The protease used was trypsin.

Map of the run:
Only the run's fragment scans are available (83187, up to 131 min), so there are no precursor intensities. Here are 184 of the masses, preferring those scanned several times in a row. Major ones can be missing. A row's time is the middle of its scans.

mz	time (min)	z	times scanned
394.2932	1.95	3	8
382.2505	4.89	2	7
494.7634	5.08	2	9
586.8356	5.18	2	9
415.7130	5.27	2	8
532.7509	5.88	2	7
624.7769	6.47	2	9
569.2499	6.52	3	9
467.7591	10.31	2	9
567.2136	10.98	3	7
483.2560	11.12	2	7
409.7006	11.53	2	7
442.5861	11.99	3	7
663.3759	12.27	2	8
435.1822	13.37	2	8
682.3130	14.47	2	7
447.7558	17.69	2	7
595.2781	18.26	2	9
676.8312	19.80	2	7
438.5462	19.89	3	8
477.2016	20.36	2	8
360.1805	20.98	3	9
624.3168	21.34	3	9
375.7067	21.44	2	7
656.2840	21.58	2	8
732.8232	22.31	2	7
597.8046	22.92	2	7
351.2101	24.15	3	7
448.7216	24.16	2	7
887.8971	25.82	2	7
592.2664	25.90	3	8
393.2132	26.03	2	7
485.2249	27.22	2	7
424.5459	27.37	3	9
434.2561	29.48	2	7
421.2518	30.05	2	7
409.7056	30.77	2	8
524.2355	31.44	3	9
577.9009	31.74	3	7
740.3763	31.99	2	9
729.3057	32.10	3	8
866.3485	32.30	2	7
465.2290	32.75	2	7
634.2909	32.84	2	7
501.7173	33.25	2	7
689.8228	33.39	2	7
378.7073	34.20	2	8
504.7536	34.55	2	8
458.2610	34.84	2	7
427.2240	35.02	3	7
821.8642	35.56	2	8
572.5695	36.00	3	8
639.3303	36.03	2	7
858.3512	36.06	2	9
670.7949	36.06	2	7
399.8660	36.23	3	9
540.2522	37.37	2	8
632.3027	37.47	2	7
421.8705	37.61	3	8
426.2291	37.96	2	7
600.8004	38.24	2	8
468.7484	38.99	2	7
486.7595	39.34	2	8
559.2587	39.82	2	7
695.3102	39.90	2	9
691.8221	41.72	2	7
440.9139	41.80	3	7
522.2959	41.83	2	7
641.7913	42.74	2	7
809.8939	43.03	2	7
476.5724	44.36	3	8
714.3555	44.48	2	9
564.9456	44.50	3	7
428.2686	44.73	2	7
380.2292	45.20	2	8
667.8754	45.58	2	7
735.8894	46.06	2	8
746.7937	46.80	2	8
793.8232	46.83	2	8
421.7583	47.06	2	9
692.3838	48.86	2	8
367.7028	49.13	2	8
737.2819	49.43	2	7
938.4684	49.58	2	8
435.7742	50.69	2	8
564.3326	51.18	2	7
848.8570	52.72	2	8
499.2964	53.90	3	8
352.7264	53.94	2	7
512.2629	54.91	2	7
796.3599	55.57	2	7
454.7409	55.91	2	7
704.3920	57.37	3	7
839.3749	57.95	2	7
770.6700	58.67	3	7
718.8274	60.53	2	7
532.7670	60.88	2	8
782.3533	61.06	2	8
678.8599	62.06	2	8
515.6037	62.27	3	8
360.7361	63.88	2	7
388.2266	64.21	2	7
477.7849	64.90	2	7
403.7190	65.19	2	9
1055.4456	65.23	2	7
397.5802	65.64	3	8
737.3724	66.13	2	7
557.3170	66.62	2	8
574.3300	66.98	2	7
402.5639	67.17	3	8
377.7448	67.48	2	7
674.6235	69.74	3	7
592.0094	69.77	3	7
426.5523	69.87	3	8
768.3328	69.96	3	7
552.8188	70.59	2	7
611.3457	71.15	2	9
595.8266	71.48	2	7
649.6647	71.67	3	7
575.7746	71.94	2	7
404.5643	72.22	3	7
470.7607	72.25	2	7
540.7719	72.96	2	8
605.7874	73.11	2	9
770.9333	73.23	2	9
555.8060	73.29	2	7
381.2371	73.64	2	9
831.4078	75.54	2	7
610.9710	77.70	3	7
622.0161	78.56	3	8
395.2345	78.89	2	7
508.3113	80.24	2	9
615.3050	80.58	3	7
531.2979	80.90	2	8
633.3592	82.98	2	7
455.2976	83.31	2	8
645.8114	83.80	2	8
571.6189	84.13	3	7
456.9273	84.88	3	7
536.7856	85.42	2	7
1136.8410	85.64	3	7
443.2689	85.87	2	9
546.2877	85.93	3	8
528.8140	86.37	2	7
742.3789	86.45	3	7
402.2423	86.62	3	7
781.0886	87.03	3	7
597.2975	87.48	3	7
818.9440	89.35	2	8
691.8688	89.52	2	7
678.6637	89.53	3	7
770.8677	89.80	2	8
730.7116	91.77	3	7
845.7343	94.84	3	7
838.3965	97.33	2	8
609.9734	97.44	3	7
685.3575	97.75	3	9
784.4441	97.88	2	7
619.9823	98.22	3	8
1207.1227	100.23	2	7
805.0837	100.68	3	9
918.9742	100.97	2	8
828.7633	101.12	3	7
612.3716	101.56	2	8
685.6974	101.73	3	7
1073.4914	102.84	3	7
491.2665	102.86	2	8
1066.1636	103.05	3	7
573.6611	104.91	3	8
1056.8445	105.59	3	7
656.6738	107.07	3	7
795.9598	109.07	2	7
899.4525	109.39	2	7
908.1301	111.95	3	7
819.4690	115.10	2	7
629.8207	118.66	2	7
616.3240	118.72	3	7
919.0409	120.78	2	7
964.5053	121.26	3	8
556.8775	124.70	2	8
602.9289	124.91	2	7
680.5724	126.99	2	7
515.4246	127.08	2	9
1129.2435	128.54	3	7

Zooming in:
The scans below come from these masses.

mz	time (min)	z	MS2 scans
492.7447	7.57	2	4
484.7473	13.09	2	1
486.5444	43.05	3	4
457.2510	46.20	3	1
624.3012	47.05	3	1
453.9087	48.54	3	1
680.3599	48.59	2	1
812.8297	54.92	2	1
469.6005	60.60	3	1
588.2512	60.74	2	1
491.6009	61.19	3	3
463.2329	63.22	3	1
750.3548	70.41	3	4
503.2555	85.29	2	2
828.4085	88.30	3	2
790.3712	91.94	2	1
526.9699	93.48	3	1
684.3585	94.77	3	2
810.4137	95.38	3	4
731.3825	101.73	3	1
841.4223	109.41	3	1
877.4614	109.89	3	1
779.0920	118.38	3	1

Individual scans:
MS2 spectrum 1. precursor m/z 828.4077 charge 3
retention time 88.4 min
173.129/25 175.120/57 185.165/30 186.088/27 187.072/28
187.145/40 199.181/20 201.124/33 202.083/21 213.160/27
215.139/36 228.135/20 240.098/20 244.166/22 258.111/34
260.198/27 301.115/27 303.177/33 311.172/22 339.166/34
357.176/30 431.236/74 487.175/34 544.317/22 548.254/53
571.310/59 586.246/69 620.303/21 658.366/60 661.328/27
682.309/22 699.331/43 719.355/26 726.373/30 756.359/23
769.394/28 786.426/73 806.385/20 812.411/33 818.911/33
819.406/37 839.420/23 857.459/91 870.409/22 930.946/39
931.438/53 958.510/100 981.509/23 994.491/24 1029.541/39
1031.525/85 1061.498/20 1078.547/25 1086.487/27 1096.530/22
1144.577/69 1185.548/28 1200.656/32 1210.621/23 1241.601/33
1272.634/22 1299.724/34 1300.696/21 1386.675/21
Peak labels:
175.120,y1
303.177,y2
431.236,y3
544.317,y4
658.366,y5
786.426,y6
857.459,y7
958.510,y8
1029.541,y9
1144.577,y10
1272.634,y11
1386.675,y12
187.072,b2
487.175,b5
586.246,b6
699.331,b7
812.411,b8
769.394,y6-NH3
682.309,b7-NH3
185.165,int(VI-CO)
186.088,int(GQ)
213.160,int(VI)
228.135,int(QV)
301.115,int(DGQ)
Candidate: DADGQVIIGEVNQDATAQNIQQR
ID confidence: 0.99

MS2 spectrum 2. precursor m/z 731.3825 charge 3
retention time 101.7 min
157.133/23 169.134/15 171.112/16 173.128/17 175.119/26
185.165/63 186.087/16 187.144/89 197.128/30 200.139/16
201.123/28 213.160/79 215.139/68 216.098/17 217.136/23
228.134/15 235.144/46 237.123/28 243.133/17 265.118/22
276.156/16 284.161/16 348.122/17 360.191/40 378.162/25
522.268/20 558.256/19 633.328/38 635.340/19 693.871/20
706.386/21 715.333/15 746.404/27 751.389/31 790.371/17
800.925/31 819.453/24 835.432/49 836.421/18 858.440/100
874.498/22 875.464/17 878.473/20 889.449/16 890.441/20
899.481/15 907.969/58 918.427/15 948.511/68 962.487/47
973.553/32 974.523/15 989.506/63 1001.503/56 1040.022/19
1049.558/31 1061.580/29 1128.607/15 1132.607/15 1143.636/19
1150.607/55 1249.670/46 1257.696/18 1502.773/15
Peak labels:
276.156,y2
746.404,y6
874.498,y7
973.553,y8
1257.696,y11
693.871,y12²⁺
751.389,y13²⁺
800.925,y14²⁺
858.440,y15²⁺
907.969,y16²⁺
989.506,y17²⁺
1040.022,y18²⁺
215.139,b2
197.128,b2-H2O
360.191,b3-H2O
187.144,a2
378.162,int(YVD)
Candidate: ITYVDVDENGIVKLDELEK
ID confidence: 0.99

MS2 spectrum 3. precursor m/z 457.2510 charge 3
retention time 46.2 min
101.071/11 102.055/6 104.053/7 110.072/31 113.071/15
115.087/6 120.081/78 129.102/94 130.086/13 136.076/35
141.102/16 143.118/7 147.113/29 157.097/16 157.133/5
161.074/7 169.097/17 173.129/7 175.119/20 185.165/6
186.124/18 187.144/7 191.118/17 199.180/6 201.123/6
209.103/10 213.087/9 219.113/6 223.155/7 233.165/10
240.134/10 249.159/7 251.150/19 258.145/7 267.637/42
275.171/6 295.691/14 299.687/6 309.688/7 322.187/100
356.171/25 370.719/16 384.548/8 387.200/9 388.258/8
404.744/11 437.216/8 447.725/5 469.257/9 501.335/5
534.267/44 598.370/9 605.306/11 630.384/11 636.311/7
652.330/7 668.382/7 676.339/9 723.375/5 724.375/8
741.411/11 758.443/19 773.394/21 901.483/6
Peak labels:
175.119,y1
322.187,y2
437.216,y3
534.267,y4
267.637,y4²⁺
605.306,y5
676.339,y6
773.394,y7
387.200,y7²⁺
901.483,y8
384.548,y10³⁺
219.113,b2
356.171,b3
469.257,b4
191.118,a2
141.102,int(PA-CO)
169.097,int(PA)
209.103,int(AH)
213.087,int(PD)
223.155,int(HL-CO)
240.134,int(PAA)
251.150,int(HL)
110.072,Imm-H
120.081,Imm-F
Candidate: FAHLKPAAPDFR
ID confidence: 0.99

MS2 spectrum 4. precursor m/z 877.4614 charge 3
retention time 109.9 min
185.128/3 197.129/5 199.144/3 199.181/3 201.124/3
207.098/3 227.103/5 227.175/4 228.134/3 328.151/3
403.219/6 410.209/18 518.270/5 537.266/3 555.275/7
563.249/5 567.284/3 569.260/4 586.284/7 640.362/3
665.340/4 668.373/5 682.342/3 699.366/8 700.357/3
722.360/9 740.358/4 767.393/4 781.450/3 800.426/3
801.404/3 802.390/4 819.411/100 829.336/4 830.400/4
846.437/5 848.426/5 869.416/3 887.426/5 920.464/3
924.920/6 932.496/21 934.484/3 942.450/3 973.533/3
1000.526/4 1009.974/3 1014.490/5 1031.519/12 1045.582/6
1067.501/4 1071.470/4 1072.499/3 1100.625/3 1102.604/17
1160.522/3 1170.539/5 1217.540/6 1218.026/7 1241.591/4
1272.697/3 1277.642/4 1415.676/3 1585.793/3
Peak labels:
518.270,y5
665.340,y6
722.360,y7
819.411,y8
410.209,y8²⁺
932.496,y9
1045.582,y10
1102.604,y11
1272.697,y13
800.426,y16²⁺
185.128,b2
586.284,b6
699.366,b7
846.437,b8
1031.519,b10
1415.676,b14
1585.793,b16
801.404,y8-H2O
802.390,y8-NH3
569.260,b6-NH3
682.342,b7-NH3
1014.490,b10-NH3
199.181,int(II-CO)
227.103,int(PE)
227.175,int(II)
228.134,int(GLG)
328.151,int(PET)
555.275,int(PETGLG)
Candidate: IASENAIFGQPETGLGIIPGFGGTQR
ID confidence: 0.99

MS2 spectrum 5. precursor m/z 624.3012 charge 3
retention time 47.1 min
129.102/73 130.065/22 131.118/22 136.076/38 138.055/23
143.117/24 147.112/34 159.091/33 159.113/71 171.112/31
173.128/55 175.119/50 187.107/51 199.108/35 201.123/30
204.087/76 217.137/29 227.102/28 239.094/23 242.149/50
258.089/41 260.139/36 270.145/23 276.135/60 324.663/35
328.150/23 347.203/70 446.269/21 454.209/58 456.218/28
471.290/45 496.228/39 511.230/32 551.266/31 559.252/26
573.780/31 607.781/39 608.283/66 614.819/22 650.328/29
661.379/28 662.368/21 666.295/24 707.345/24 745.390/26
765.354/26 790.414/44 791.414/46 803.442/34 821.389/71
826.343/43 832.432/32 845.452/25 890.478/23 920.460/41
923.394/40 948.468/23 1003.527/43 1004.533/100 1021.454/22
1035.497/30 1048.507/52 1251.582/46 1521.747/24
Peak labels: no ion series assigned
Candidate: unassigned

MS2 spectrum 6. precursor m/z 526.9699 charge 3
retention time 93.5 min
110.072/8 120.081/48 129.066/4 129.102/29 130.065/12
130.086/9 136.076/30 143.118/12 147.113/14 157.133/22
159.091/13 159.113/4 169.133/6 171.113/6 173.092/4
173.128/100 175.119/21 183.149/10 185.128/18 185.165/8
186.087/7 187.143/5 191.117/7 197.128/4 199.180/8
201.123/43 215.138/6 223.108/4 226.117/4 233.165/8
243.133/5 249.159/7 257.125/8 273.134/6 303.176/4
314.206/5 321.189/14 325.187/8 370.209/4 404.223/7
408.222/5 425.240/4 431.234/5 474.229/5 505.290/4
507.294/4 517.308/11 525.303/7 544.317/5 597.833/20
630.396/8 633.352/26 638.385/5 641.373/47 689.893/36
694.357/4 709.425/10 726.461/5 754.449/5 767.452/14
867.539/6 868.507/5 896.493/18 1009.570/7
Peak labels:
175.119,y1
303.176,y2
404.223,y3
517.308,y4
630.396,y5
767.452,y6
896.493,y7
1009.570,y8
505.290,y8²⁺
597.833,y10²⁺
633.352,y11²⁺
689.893,y12²⁺
201.123,b2
314.206,b3
173.128,a2
129.066,int(AG)
157.133,int(LA-CO)
185.128,int(LA)
186.087,int(GQ)
187.143,int(LT-CO)
197.128,int(LT-H2O)
215.138,int(LT)
243.133,int(IE)
257.125,int(AGQ)
370.209,int(LAGQ)
110.072,Imm-H
Candidate: TVLAGQIEHILTQR
ID confidence: 0.99

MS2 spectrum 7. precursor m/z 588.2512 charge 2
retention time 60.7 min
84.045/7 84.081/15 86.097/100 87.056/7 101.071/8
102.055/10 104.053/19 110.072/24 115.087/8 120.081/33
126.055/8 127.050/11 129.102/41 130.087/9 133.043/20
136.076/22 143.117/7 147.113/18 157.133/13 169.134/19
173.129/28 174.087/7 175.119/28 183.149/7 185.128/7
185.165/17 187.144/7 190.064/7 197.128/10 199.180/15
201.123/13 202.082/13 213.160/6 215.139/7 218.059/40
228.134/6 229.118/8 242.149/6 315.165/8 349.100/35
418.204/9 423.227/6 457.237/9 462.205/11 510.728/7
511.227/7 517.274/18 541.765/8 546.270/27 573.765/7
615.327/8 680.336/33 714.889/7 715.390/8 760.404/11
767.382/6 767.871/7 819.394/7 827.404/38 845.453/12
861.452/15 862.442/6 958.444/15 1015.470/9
Peak labels:
175.119,y1
418.204,y3
517.274,y4
827.404,y6
958.444,y7
1015.470,y8
218.059,b2
349.100,b3
133.043,a1
190.064,a2
84.045,Imm-E-H2O
87.056,Imm-N
102.055,Imm-E
104.053,Imm-M
120.081,Imm-F
136.076,Imm-Y
Candidate: C[Carbamidomethyl]GMYFVNER
ID confidence: 0.95
Apparently also in the isolation window: NSLTTLPMGGGK [z=2] - y1 147.113, b2 202.082, b3 315.165, y6 546.270, y8 760.404, y9 861.452

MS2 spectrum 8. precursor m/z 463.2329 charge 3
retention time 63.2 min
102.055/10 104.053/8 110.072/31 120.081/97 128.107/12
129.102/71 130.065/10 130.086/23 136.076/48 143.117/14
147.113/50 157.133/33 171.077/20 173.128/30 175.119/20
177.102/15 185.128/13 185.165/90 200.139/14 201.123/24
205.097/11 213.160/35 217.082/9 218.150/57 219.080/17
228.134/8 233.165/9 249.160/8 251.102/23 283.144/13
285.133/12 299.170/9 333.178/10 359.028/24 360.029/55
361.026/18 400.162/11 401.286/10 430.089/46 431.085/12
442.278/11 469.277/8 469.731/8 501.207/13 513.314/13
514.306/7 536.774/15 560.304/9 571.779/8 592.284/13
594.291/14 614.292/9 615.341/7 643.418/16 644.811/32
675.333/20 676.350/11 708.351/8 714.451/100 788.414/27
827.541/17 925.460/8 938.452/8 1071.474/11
Peak labels:
147.113,y1
218.150,y2
333.178,y3
560.304,y5
675.333,y6
788.414,y7
536.774,y9²⁺
594.291,y10²⁺
644.811,y11²⁺
201.123,b2
129.102,y1-H2O
130.086,y1-NH3
200.139,y2-H2O
173.128,a2
400.162,int(DFH)
501.207,int(TDFH)
110.072,Imm-H
120.081,Imm-F
Candidate: VTDFHLDNLDAK
ID confidence: 0.99

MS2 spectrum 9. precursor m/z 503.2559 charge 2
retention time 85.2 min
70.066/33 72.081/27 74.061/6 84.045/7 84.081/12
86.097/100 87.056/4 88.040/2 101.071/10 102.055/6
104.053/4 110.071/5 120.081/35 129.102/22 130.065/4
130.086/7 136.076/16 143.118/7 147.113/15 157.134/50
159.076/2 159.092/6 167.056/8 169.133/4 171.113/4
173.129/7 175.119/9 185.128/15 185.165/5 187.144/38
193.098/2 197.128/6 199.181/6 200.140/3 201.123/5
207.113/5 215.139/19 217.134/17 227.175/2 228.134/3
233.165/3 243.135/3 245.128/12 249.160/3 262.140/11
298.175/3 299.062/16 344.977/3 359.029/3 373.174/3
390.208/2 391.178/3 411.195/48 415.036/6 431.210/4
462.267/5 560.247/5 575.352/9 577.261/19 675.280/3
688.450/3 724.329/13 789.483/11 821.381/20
Peak labels:
147.113,y1
262.140,y2
391.178,y3
577.261,y4
724.329,y5
821.381,y6
411.195,y6²⁺
185.128,b2
129.102,y1-H2O
130.086,y1-NH3
373.174,y3-H2O
157.134,a2
217.134,int(PF-CO)
245.128,int(PF)
431.210,int(PFW)
560.247,int(PFWE)
675.280,int(PFWED)
70.066,Imm-P
84.045,Imm-E-H2O
84.081,Imm-K-NH3
86.097,Imm-L/I
88.040,Imm-D
102.055,Imm-E
120.081,Imm-F
159.092,Imm-W
Candidate: ALPFWEDK
ID confidence: 0.99

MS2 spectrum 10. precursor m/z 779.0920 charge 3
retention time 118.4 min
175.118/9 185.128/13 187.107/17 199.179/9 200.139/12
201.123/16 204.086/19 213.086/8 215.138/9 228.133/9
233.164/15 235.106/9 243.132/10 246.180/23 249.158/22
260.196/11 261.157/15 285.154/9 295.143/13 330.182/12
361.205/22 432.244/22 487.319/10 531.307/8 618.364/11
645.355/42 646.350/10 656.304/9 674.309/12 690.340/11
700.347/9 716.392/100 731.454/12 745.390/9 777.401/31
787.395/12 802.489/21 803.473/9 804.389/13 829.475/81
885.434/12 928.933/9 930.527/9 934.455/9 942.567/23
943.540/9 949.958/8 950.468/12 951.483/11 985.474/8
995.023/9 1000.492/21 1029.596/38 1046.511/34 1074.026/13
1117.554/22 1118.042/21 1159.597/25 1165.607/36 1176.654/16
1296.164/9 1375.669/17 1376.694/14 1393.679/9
Peak labels:
246.180,y2
361.205,y3
432.244,y4
531.307,y5
645.355,y6
716.392,y7
829.475,y8
942.567,y9
1029.596,y10
1176.654,y11
200.139,b2
690.340,b6
804.389,b7
1046.511,b9
1159.597,b10
1393.679,b12
1375.669,b12-H2O
745.390,b13-NH3²⁺
185.128,int(LA)
201.123,int(SL)
215.138,int(LE-CO)
228.133,int(NL)
233.164,int(FI-CO)
235.106,int(FS)
243.132,int(LE)
261.157,int(FI)
285.154,int(ANV)
Candidate: AKDFIDNLELFSLLANVADVK
ID confidence: 0.99

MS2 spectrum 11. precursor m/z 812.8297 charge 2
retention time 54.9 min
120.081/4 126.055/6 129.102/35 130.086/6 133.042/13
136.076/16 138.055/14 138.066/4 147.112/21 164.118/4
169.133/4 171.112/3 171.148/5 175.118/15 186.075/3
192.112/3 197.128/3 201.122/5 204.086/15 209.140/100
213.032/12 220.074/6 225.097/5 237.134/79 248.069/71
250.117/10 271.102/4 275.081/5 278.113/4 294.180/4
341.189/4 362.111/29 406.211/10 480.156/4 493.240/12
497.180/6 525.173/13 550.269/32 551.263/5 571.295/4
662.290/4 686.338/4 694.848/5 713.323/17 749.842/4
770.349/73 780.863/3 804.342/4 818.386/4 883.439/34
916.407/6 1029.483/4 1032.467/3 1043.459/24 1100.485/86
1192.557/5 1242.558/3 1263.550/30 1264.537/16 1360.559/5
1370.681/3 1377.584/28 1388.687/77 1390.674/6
Peak labels:
147.112,y1
406.211,y3
493.240,y4
550.269,y5
713.323,y6
770.349,y7
883.439,y8
1043.459,y9
1100.485,y10
1263.550,y11
1377.584,y12
248.069,b2
362.111,b3
525.173,b4
129.102,y1-H2O
130.086,y1-NH3
1360.559,y12-NH3
220.074,a2
497.180,a4
171.112,int(LG)
250.117,int(NY-CO)
275.081,int(C[Carbamidomethyl]N)
278.113,int(NY)
133.042,Imm-C(cam)
136.076,Imm-Y
Candidate: SC[Carbamidomethyl]NYGC[Carbamidomethyl]LGYGSC[Carbamidomethyl]VK
ID confidence: 0.99

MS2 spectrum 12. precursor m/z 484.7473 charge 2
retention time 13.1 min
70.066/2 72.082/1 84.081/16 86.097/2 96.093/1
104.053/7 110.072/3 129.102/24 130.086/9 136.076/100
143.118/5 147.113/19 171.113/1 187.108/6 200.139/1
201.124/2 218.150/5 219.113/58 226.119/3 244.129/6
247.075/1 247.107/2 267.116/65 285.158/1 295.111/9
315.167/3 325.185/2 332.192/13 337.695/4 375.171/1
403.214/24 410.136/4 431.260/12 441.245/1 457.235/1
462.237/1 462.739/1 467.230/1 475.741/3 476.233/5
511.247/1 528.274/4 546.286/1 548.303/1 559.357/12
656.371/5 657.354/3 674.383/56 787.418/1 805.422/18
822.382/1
Peak labels:
147.113,y1
218.150,y2
332.192,y3
431.260,y4
559.357,y5
674.383,y6
337.695,y6²⁺
805.422,y7
403.214,y7²⁺
295.111,b2
410.136,b3
822.382,b7
129.102,y1-H2O
130.086,y1-NH3
200.139,y2-H2O
201.124,y2-NH3
315.167,y3-NH3
656.371,y6-H2O
657.354,y6-NH3
787.418,y7-H2O
267.116,a2
475.741,prec-H2O²⁺
476.233,prec-NH3²⁺
244.129,int(DK)
247.075,int(MD)
285.158,int(VNA)
375.171,int(MDK)
72.082,Imm-V
84.081,Imm-K-NH3
104.053,Imm-M
136.076,Imm-Y
Candidate: YMDKVNAK
ID confidence: 0.99

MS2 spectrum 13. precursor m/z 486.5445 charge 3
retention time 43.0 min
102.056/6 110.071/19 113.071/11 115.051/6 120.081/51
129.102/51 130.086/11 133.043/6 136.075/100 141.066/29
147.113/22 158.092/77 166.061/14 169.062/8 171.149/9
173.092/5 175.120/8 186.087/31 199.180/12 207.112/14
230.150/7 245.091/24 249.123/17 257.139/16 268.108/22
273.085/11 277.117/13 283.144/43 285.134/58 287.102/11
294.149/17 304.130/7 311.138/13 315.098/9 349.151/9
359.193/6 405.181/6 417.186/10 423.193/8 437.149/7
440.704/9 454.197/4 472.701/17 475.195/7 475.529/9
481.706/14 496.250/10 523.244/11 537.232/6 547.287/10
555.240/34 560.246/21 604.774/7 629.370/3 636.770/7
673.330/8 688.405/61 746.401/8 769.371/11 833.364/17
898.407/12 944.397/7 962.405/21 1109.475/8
Peak labels:
147.113,y1
294.149,y2
423.193,y3
560.246,y4
673.330,y5
833.364,y6
417.186,y6²⁺
962.405,y7
481.706,y7²⁺
1109.475,y8
555.240,y8²⁺
636.770,y9²⁺
186.087,b2
349.151,b3
129.102,y1-H2O
130.086,y1-NH3
230.150,y2-CH4SO
277.117,y2-NH3
359.193,y3-CH4SO
405.181,y3-H2O
496.250,y4-CH4SO
898.407,y7-CH4SO
944.397,y7-H2O
472.701,y7-H2O²⁺
523.244,y8-CH4SO²⁺
604.774,y9-CH4SO²⁺
169.062,b2-NH3
158.092,a2
283.144,int(YF-CO)
311.138,int(YF)
437.149,int(FEC[Carbamidomethyl])
102.056,Imm-E
110.071,Imm-H
120.081,Imm-F
133.043,Imm-C(cam)
136.075,Imm-Y
Candidate: NAYFEC[Carbamidomethyl]IHEM[Oxidation]K
ID confidence: 0.99

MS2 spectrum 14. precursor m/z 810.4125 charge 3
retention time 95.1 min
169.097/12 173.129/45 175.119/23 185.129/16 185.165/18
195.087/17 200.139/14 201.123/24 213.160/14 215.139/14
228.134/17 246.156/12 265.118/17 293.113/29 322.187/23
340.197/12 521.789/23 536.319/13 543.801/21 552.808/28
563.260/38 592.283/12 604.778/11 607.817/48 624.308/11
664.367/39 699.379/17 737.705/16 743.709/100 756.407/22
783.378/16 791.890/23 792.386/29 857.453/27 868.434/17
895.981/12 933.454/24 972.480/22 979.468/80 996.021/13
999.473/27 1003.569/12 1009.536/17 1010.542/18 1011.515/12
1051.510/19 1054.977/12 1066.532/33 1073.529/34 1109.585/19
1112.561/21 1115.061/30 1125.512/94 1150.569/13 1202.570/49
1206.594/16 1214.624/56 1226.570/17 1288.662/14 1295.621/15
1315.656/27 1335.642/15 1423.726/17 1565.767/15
Peak labels:
175.119,y1
536.319,y4
756.407,y6
857.453,y7
972.480,y8
1073.529,y9
1202.570,y10
1315.656,y11
999.473,b10
1112.561,b11
Candidate: GLKDGEVADNIIETDTGYYVVR as its M+2 isotope
ID confidence: 0.90

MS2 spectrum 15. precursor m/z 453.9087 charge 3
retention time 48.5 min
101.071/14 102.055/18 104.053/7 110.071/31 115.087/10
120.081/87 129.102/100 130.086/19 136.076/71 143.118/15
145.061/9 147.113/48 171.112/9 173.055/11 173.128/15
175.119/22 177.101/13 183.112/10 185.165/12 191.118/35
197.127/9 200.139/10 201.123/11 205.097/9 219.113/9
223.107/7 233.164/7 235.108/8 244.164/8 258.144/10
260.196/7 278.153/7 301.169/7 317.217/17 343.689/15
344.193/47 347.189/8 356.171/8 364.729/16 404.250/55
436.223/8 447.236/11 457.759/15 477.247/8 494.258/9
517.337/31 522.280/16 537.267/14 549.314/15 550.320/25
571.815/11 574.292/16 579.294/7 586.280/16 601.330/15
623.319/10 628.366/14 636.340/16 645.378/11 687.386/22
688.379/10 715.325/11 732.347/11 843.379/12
Peak labels:
147.113,y1
260.196,y2
317.217,y3
404.250,y4
517.337,y5
173.055,b2
586.280,b6
715.325,b7
843.379,b8
129.102,y1-H2O
130.086,y1-NH3
628.366,y6-NH3
145.061,a2
258.144,a3
101.071,Imm-Q
102.055,Imm-E
Candidate: DGLKGDEQLSGLK
ID confidence: 0.99

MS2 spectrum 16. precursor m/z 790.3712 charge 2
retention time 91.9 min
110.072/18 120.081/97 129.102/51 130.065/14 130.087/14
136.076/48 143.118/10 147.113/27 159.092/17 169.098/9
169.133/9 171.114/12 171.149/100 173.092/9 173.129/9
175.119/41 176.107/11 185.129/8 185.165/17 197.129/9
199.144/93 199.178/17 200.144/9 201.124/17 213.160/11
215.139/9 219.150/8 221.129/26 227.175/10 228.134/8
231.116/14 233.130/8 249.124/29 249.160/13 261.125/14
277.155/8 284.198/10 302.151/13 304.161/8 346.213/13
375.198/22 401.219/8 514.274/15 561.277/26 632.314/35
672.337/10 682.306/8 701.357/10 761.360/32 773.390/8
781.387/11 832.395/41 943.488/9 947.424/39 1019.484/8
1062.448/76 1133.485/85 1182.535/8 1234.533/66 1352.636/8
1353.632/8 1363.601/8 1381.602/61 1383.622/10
Peak labels:
175.119,y1
304.161,y2
375.198,y3
561.277,y4
632.314,y5
761.360,y6
832.395,y7
947.424,y8
1062.448,y9
1133.485,y10
1234.533,y11
1381.602,y12
199.144,b2
346.213,b3
1363.601,y12-H2O
682.306,y12-H2O²⁺
171.149,a2
173.092,int(TA)
221.129,int(FT-CO)
249.124,int(FT)
120.081,Imm-F
159.092,Imm-W
Candidate: VVFTADDAEAWAER
ID confidence: 0.99

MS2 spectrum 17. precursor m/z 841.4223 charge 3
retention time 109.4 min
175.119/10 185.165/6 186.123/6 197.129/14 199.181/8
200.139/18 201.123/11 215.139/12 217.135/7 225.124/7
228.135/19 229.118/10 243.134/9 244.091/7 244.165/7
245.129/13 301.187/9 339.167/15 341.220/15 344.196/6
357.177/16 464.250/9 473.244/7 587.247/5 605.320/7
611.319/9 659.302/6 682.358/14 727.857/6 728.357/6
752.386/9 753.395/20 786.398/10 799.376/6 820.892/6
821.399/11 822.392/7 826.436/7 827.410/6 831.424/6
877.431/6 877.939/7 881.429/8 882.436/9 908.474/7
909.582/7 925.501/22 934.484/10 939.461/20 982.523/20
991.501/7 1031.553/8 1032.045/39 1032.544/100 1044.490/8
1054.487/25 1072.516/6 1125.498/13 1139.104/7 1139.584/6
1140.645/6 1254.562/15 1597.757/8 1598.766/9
Peak labels:
244.165,y2
301.187,y3
464.250,y4
611.319,y5
682.358,y6
753.395,y7
882.436,y8
939.461,y9
1054.487,y10
1254.562,y12
1597.757,y15
799.376,y15²⁺
228.135,b2
341.220,b3
826.436,b7
925.501,b8
908.474,b8-NH3
200.139,a2
244.091,int(ADG)
344.196,int(VPF)
473.244,int(PFVE)
659.302,int(PFVEAD)
1598.766,y15+i
Candidate: NILIEENVPFVEADGEAAFYGPK
ID confidence: 0.99

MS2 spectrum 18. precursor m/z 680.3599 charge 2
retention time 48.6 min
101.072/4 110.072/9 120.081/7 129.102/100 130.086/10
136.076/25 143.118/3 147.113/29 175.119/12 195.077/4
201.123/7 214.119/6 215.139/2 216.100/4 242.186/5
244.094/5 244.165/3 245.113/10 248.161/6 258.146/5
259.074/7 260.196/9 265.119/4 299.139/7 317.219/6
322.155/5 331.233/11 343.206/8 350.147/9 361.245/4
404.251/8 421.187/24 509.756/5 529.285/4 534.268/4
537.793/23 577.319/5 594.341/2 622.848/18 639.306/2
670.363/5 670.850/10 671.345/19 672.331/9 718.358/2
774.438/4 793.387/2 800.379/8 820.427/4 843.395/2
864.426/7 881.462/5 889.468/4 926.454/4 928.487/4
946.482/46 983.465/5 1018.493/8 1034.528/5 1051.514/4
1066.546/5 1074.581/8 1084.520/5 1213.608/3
Same neutral mass as scan 15, at another charge and at about the same time. Recurring here: scan 15's b8, y1, y2, y3 and y4.
Peak labels:
147.113,y1
260.196,y2
317.219,y3
404.251,y4
774.438,y7
889.468,y8
946.482,y9
1074.581,y10
537.793,y10²⁺
594.341,y11²⁺
622.848,y12²⁺
843.395,b8
1213.608,b12
129.102,y1-H2O
130.086,y1-NH3
242.186,y2-H2O
928.487,y9-H2O
529.285,y10-NH3²⁺
258.146,a3
671.345,prec-H2O²⁺
101.072,Imm-Q
Candidate: DGLKGDEQLSGLK
ID confidence: 0.99

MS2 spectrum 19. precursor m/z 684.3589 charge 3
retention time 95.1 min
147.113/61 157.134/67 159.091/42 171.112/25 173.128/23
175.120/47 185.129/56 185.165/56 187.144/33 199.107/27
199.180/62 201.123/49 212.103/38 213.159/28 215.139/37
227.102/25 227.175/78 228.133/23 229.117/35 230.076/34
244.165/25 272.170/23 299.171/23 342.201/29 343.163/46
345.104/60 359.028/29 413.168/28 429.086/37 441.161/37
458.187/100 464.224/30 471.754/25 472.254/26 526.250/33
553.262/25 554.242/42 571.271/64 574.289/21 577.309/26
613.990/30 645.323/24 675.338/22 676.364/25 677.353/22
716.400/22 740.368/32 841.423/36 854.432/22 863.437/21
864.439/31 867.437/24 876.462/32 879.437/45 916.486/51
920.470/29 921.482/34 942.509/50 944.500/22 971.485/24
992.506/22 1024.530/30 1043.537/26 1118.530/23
Peak labels:
147.113,y1
716.400,y6
942.509,y8
471.754,y8²⁺
1043.537,y9
876.462,y16²⁺
185.129,b2
299.171,b3
577.309,y10-H2O²⁺
867.437,y16-H2O²⁺
157.134,a2
159.091,Imm-W
472.254,y8²⁺+i
Candidate: AINPPVDATQTPEWAALQK as its M+1 isotope
ID confidence: 0.65

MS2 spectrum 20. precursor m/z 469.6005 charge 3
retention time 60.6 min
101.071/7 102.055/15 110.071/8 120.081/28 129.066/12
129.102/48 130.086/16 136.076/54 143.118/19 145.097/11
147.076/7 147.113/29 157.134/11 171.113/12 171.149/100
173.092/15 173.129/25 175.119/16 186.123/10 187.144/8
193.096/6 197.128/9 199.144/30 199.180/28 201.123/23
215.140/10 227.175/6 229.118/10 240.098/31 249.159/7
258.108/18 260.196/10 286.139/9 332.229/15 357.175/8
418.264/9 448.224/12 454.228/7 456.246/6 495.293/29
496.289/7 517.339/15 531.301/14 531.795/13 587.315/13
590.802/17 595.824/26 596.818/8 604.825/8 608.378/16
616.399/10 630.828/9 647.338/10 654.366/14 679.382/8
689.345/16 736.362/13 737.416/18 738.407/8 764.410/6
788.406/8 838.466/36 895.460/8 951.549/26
Peak labels:
147.113,y1
332.229,y3
495.293,y4
608.378,y5
737.416,y6
838.466,y7
951.549,y8
604.825,y10²⁺
654.366,y11²⁺
199.144,b2
456.246,b4
129.102,y1-H2O
130.086,y1-NH3
531.301,y9-H2O²⁺
531.795,y9-NH3²⁺
595.824,y10-H2O²⁺
171.149,a2
186.123,int(GK)
187.144,int(LT-CO)
197.128,int(LT-H2O)
201.123,int(VE-CO)
215.140,int(LT)
229.118,int(VE)
240.098,int(EQ-H2O)
258.108,int(EQ)
357.175,int(VEQ)
101.071,Imm-Q
102.055,Imm-E
136.076,Imm-Y
Candidate: VVEQLTELYGKK
ID confidence: 0.99

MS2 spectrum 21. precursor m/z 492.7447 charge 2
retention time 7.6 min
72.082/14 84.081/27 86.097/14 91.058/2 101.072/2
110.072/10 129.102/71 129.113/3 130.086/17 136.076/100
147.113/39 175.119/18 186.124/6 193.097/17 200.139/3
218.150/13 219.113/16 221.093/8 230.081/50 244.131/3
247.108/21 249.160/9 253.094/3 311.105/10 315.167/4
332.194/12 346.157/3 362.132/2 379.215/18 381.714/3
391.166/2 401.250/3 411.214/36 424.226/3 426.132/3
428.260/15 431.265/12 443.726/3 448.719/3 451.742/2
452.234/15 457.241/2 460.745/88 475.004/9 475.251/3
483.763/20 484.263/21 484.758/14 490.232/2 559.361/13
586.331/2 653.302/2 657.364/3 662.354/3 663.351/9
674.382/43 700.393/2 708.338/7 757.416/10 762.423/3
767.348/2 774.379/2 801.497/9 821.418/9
Relative to scan 12, the neutral mass is about 15.99 Da heavier. The peaks in common include that scan's y1, y2, y3, y4, y5 and y6. Shifted by that mass, divided by the ion's charge: scan 12's b2 to 311.105, b3 to 426.132, y7 to 821.418, y7²⁺ to 411.214.
Peak labels:
147.113,y1
218.150,y2
332.194,y3
431.265,y4
559.361,y5
674.382,y6
821.418,y7
411.214,y7²⁺
311.105,b2
426.132,b3
653.302,b5
767.348,b6
129.102,y1-H2O
130.086,y1-NH3
200.139,y2-H2O
315.167,y3-NH3
657.364,y6-NH3
757.416,y7-CH4SO
379.215,y7-CH4SO²⁺
247.108,b2-CH4SO
362.132,b3-CH4SO
490.232,b4-CH4SO
774.379,b7-CH4SO
460.745,prec-CH4SO²⁺
391.166,int(M[Oxidation]DK)
457.241,int(DKVN)
72.082,Imm-V
84.081,Imm-K-NH3
136.076,Imm-Y
Candidate: YM[Oxidation]DKVNAK
ID confidence: 0.99

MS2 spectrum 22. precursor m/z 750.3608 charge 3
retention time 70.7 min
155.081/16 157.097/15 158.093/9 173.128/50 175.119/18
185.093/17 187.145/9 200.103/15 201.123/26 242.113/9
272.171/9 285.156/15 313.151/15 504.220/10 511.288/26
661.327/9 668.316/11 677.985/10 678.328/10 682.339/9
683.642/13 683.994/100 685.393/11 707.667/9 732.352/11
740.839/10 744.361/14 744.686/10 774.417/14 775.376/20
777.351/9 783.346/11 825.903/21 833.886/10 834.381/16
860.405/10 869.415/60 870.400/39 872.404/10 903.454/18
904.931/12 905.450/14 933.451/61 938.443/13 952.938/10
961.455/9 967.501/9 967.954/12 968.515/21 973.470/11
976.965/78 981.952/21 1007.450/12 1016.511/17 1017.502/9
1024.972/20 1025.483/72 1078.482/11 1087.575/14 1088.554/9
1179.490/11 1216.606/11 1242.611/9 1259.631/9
Peak labels:
661.327,y5
774.417,y6
903.454,y7
1087.575,y9
1216.606,y10
682.339,y11²⁺
775.376,y13²⁺
825.903,y14²⁺
869.415,y15²⁺
904.931,y16²⁺
933.451,y17²⁺
976.965,y18²⁺
1025.483,y19²⁺
683.994,y19³⁺
200.103,b3
860.405,y15-H2O²⁺
967.954,y18-H2O²⁺
744.361,prec-H2O³⁺
744.686,prec-NH3³⁺
242.113,int(PSG)
313.151,int(APSG)
Candidate: GAAPSGASTGEFEALELRDQDK
ID confidence: 0.99
Apparently also in the isolation window: TVSSHALNIFGDHSDVYAC[Carbamidomethyl]R [z=3] - y1 175.119, b2 201.123, y5 668.316, y6 783.346, y10 1179.490, b12 1242.611

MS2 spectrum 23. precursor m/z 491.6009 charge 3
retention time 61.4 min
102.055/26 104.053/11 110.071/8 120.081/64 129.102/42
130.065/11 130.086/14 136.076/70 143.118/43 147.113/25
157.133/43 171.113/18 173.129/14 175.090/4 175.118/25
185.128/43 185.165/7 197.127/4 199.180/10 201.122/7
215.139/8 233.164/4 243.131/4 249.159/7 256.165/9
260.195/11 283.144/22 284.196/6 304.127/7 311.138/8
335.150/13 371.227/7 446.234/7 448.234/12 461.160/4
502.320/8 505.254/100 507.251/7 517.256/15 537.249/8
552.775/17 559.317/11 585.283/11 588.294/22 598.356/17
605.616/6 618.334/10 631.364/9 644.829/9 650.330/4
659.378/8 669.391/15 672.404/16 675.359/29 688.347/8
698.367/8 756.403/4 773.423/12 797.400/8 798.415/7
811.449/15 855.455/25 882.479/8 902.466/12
Peak labels:
175.118,y1
659.378,y6
773.423,y7
902.466,y8
517.256,y9²⁺
552.775,y10²⁺
588.294,y11²⁺
644.829,y12²⁺
185.128,b2
756.403,y7-NH3
157.133,a2
256.165,int(AIA)
102.055,Imm-E
104.053,Imm-M
Candidate: LAIAAMENGADKIR
ID confidence: 0.98
Apparently also in the isolation window: KAVELGAEGIGLC[Carbamidomethyl]R [z=3] - y2 335.150, y3 448.234, y4 505.254, b6 598.356, y5 618.334, b7 669.391, y6 675.359, b9 855.455

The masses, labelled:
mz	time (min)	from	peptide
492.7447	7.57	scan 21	YM[Oxidation]DKVNAK
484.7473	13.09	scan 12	YMDKVNAK
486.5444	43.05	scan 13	NAYFEC[Carbamidomethyl]IHEM[Oxidation]K
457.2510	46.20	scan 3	FAHLKPAAPDFR
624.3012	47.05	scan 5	not assigned
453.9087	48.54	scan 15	DGLKGDEQLSGLK
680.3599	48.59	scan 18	DGLKGDEQLSGLK
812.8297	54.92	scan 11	SC[Carbamidomethyl]NYGC[Carbamidomethyl]LGYGSC[Carbamidomethyl]VK
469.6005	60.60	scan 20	VVEQLTELYGKK
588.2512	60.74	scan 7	C[Carbamidomethyl]GMYFVNER
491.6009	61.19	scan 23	LAIAAMENGADKIR
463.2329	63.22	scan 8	VTDFHLDNLDAK
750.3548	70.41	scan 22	GAAPSGASTGEFEALELRDQDK
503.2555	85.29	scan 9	ALPFWEDK
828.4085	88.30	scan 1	DADGQVIIGEVNQDATAQNIQQR
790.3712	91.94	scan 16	VVFTADDAEAWAER
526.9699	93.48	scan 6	TVLAGQIEHILTQR
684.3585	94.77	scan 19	AINPPVDATQTPEWAALQK as its M+1 isotope (uncertain)
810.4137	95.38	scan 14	GLKDGEVADNIIETDTGYYVVR as its M+2 isotope
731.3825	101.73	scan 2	ITYVDVDENGIVKLDELEK
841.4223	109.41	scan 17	NILIEENVPFVEADGEAAFYGPK
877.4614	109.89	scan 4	IASENAIFGQPETGLGIIPGFGGTQR
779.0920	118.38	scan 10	AKDFIDNLELFSLLANVADVK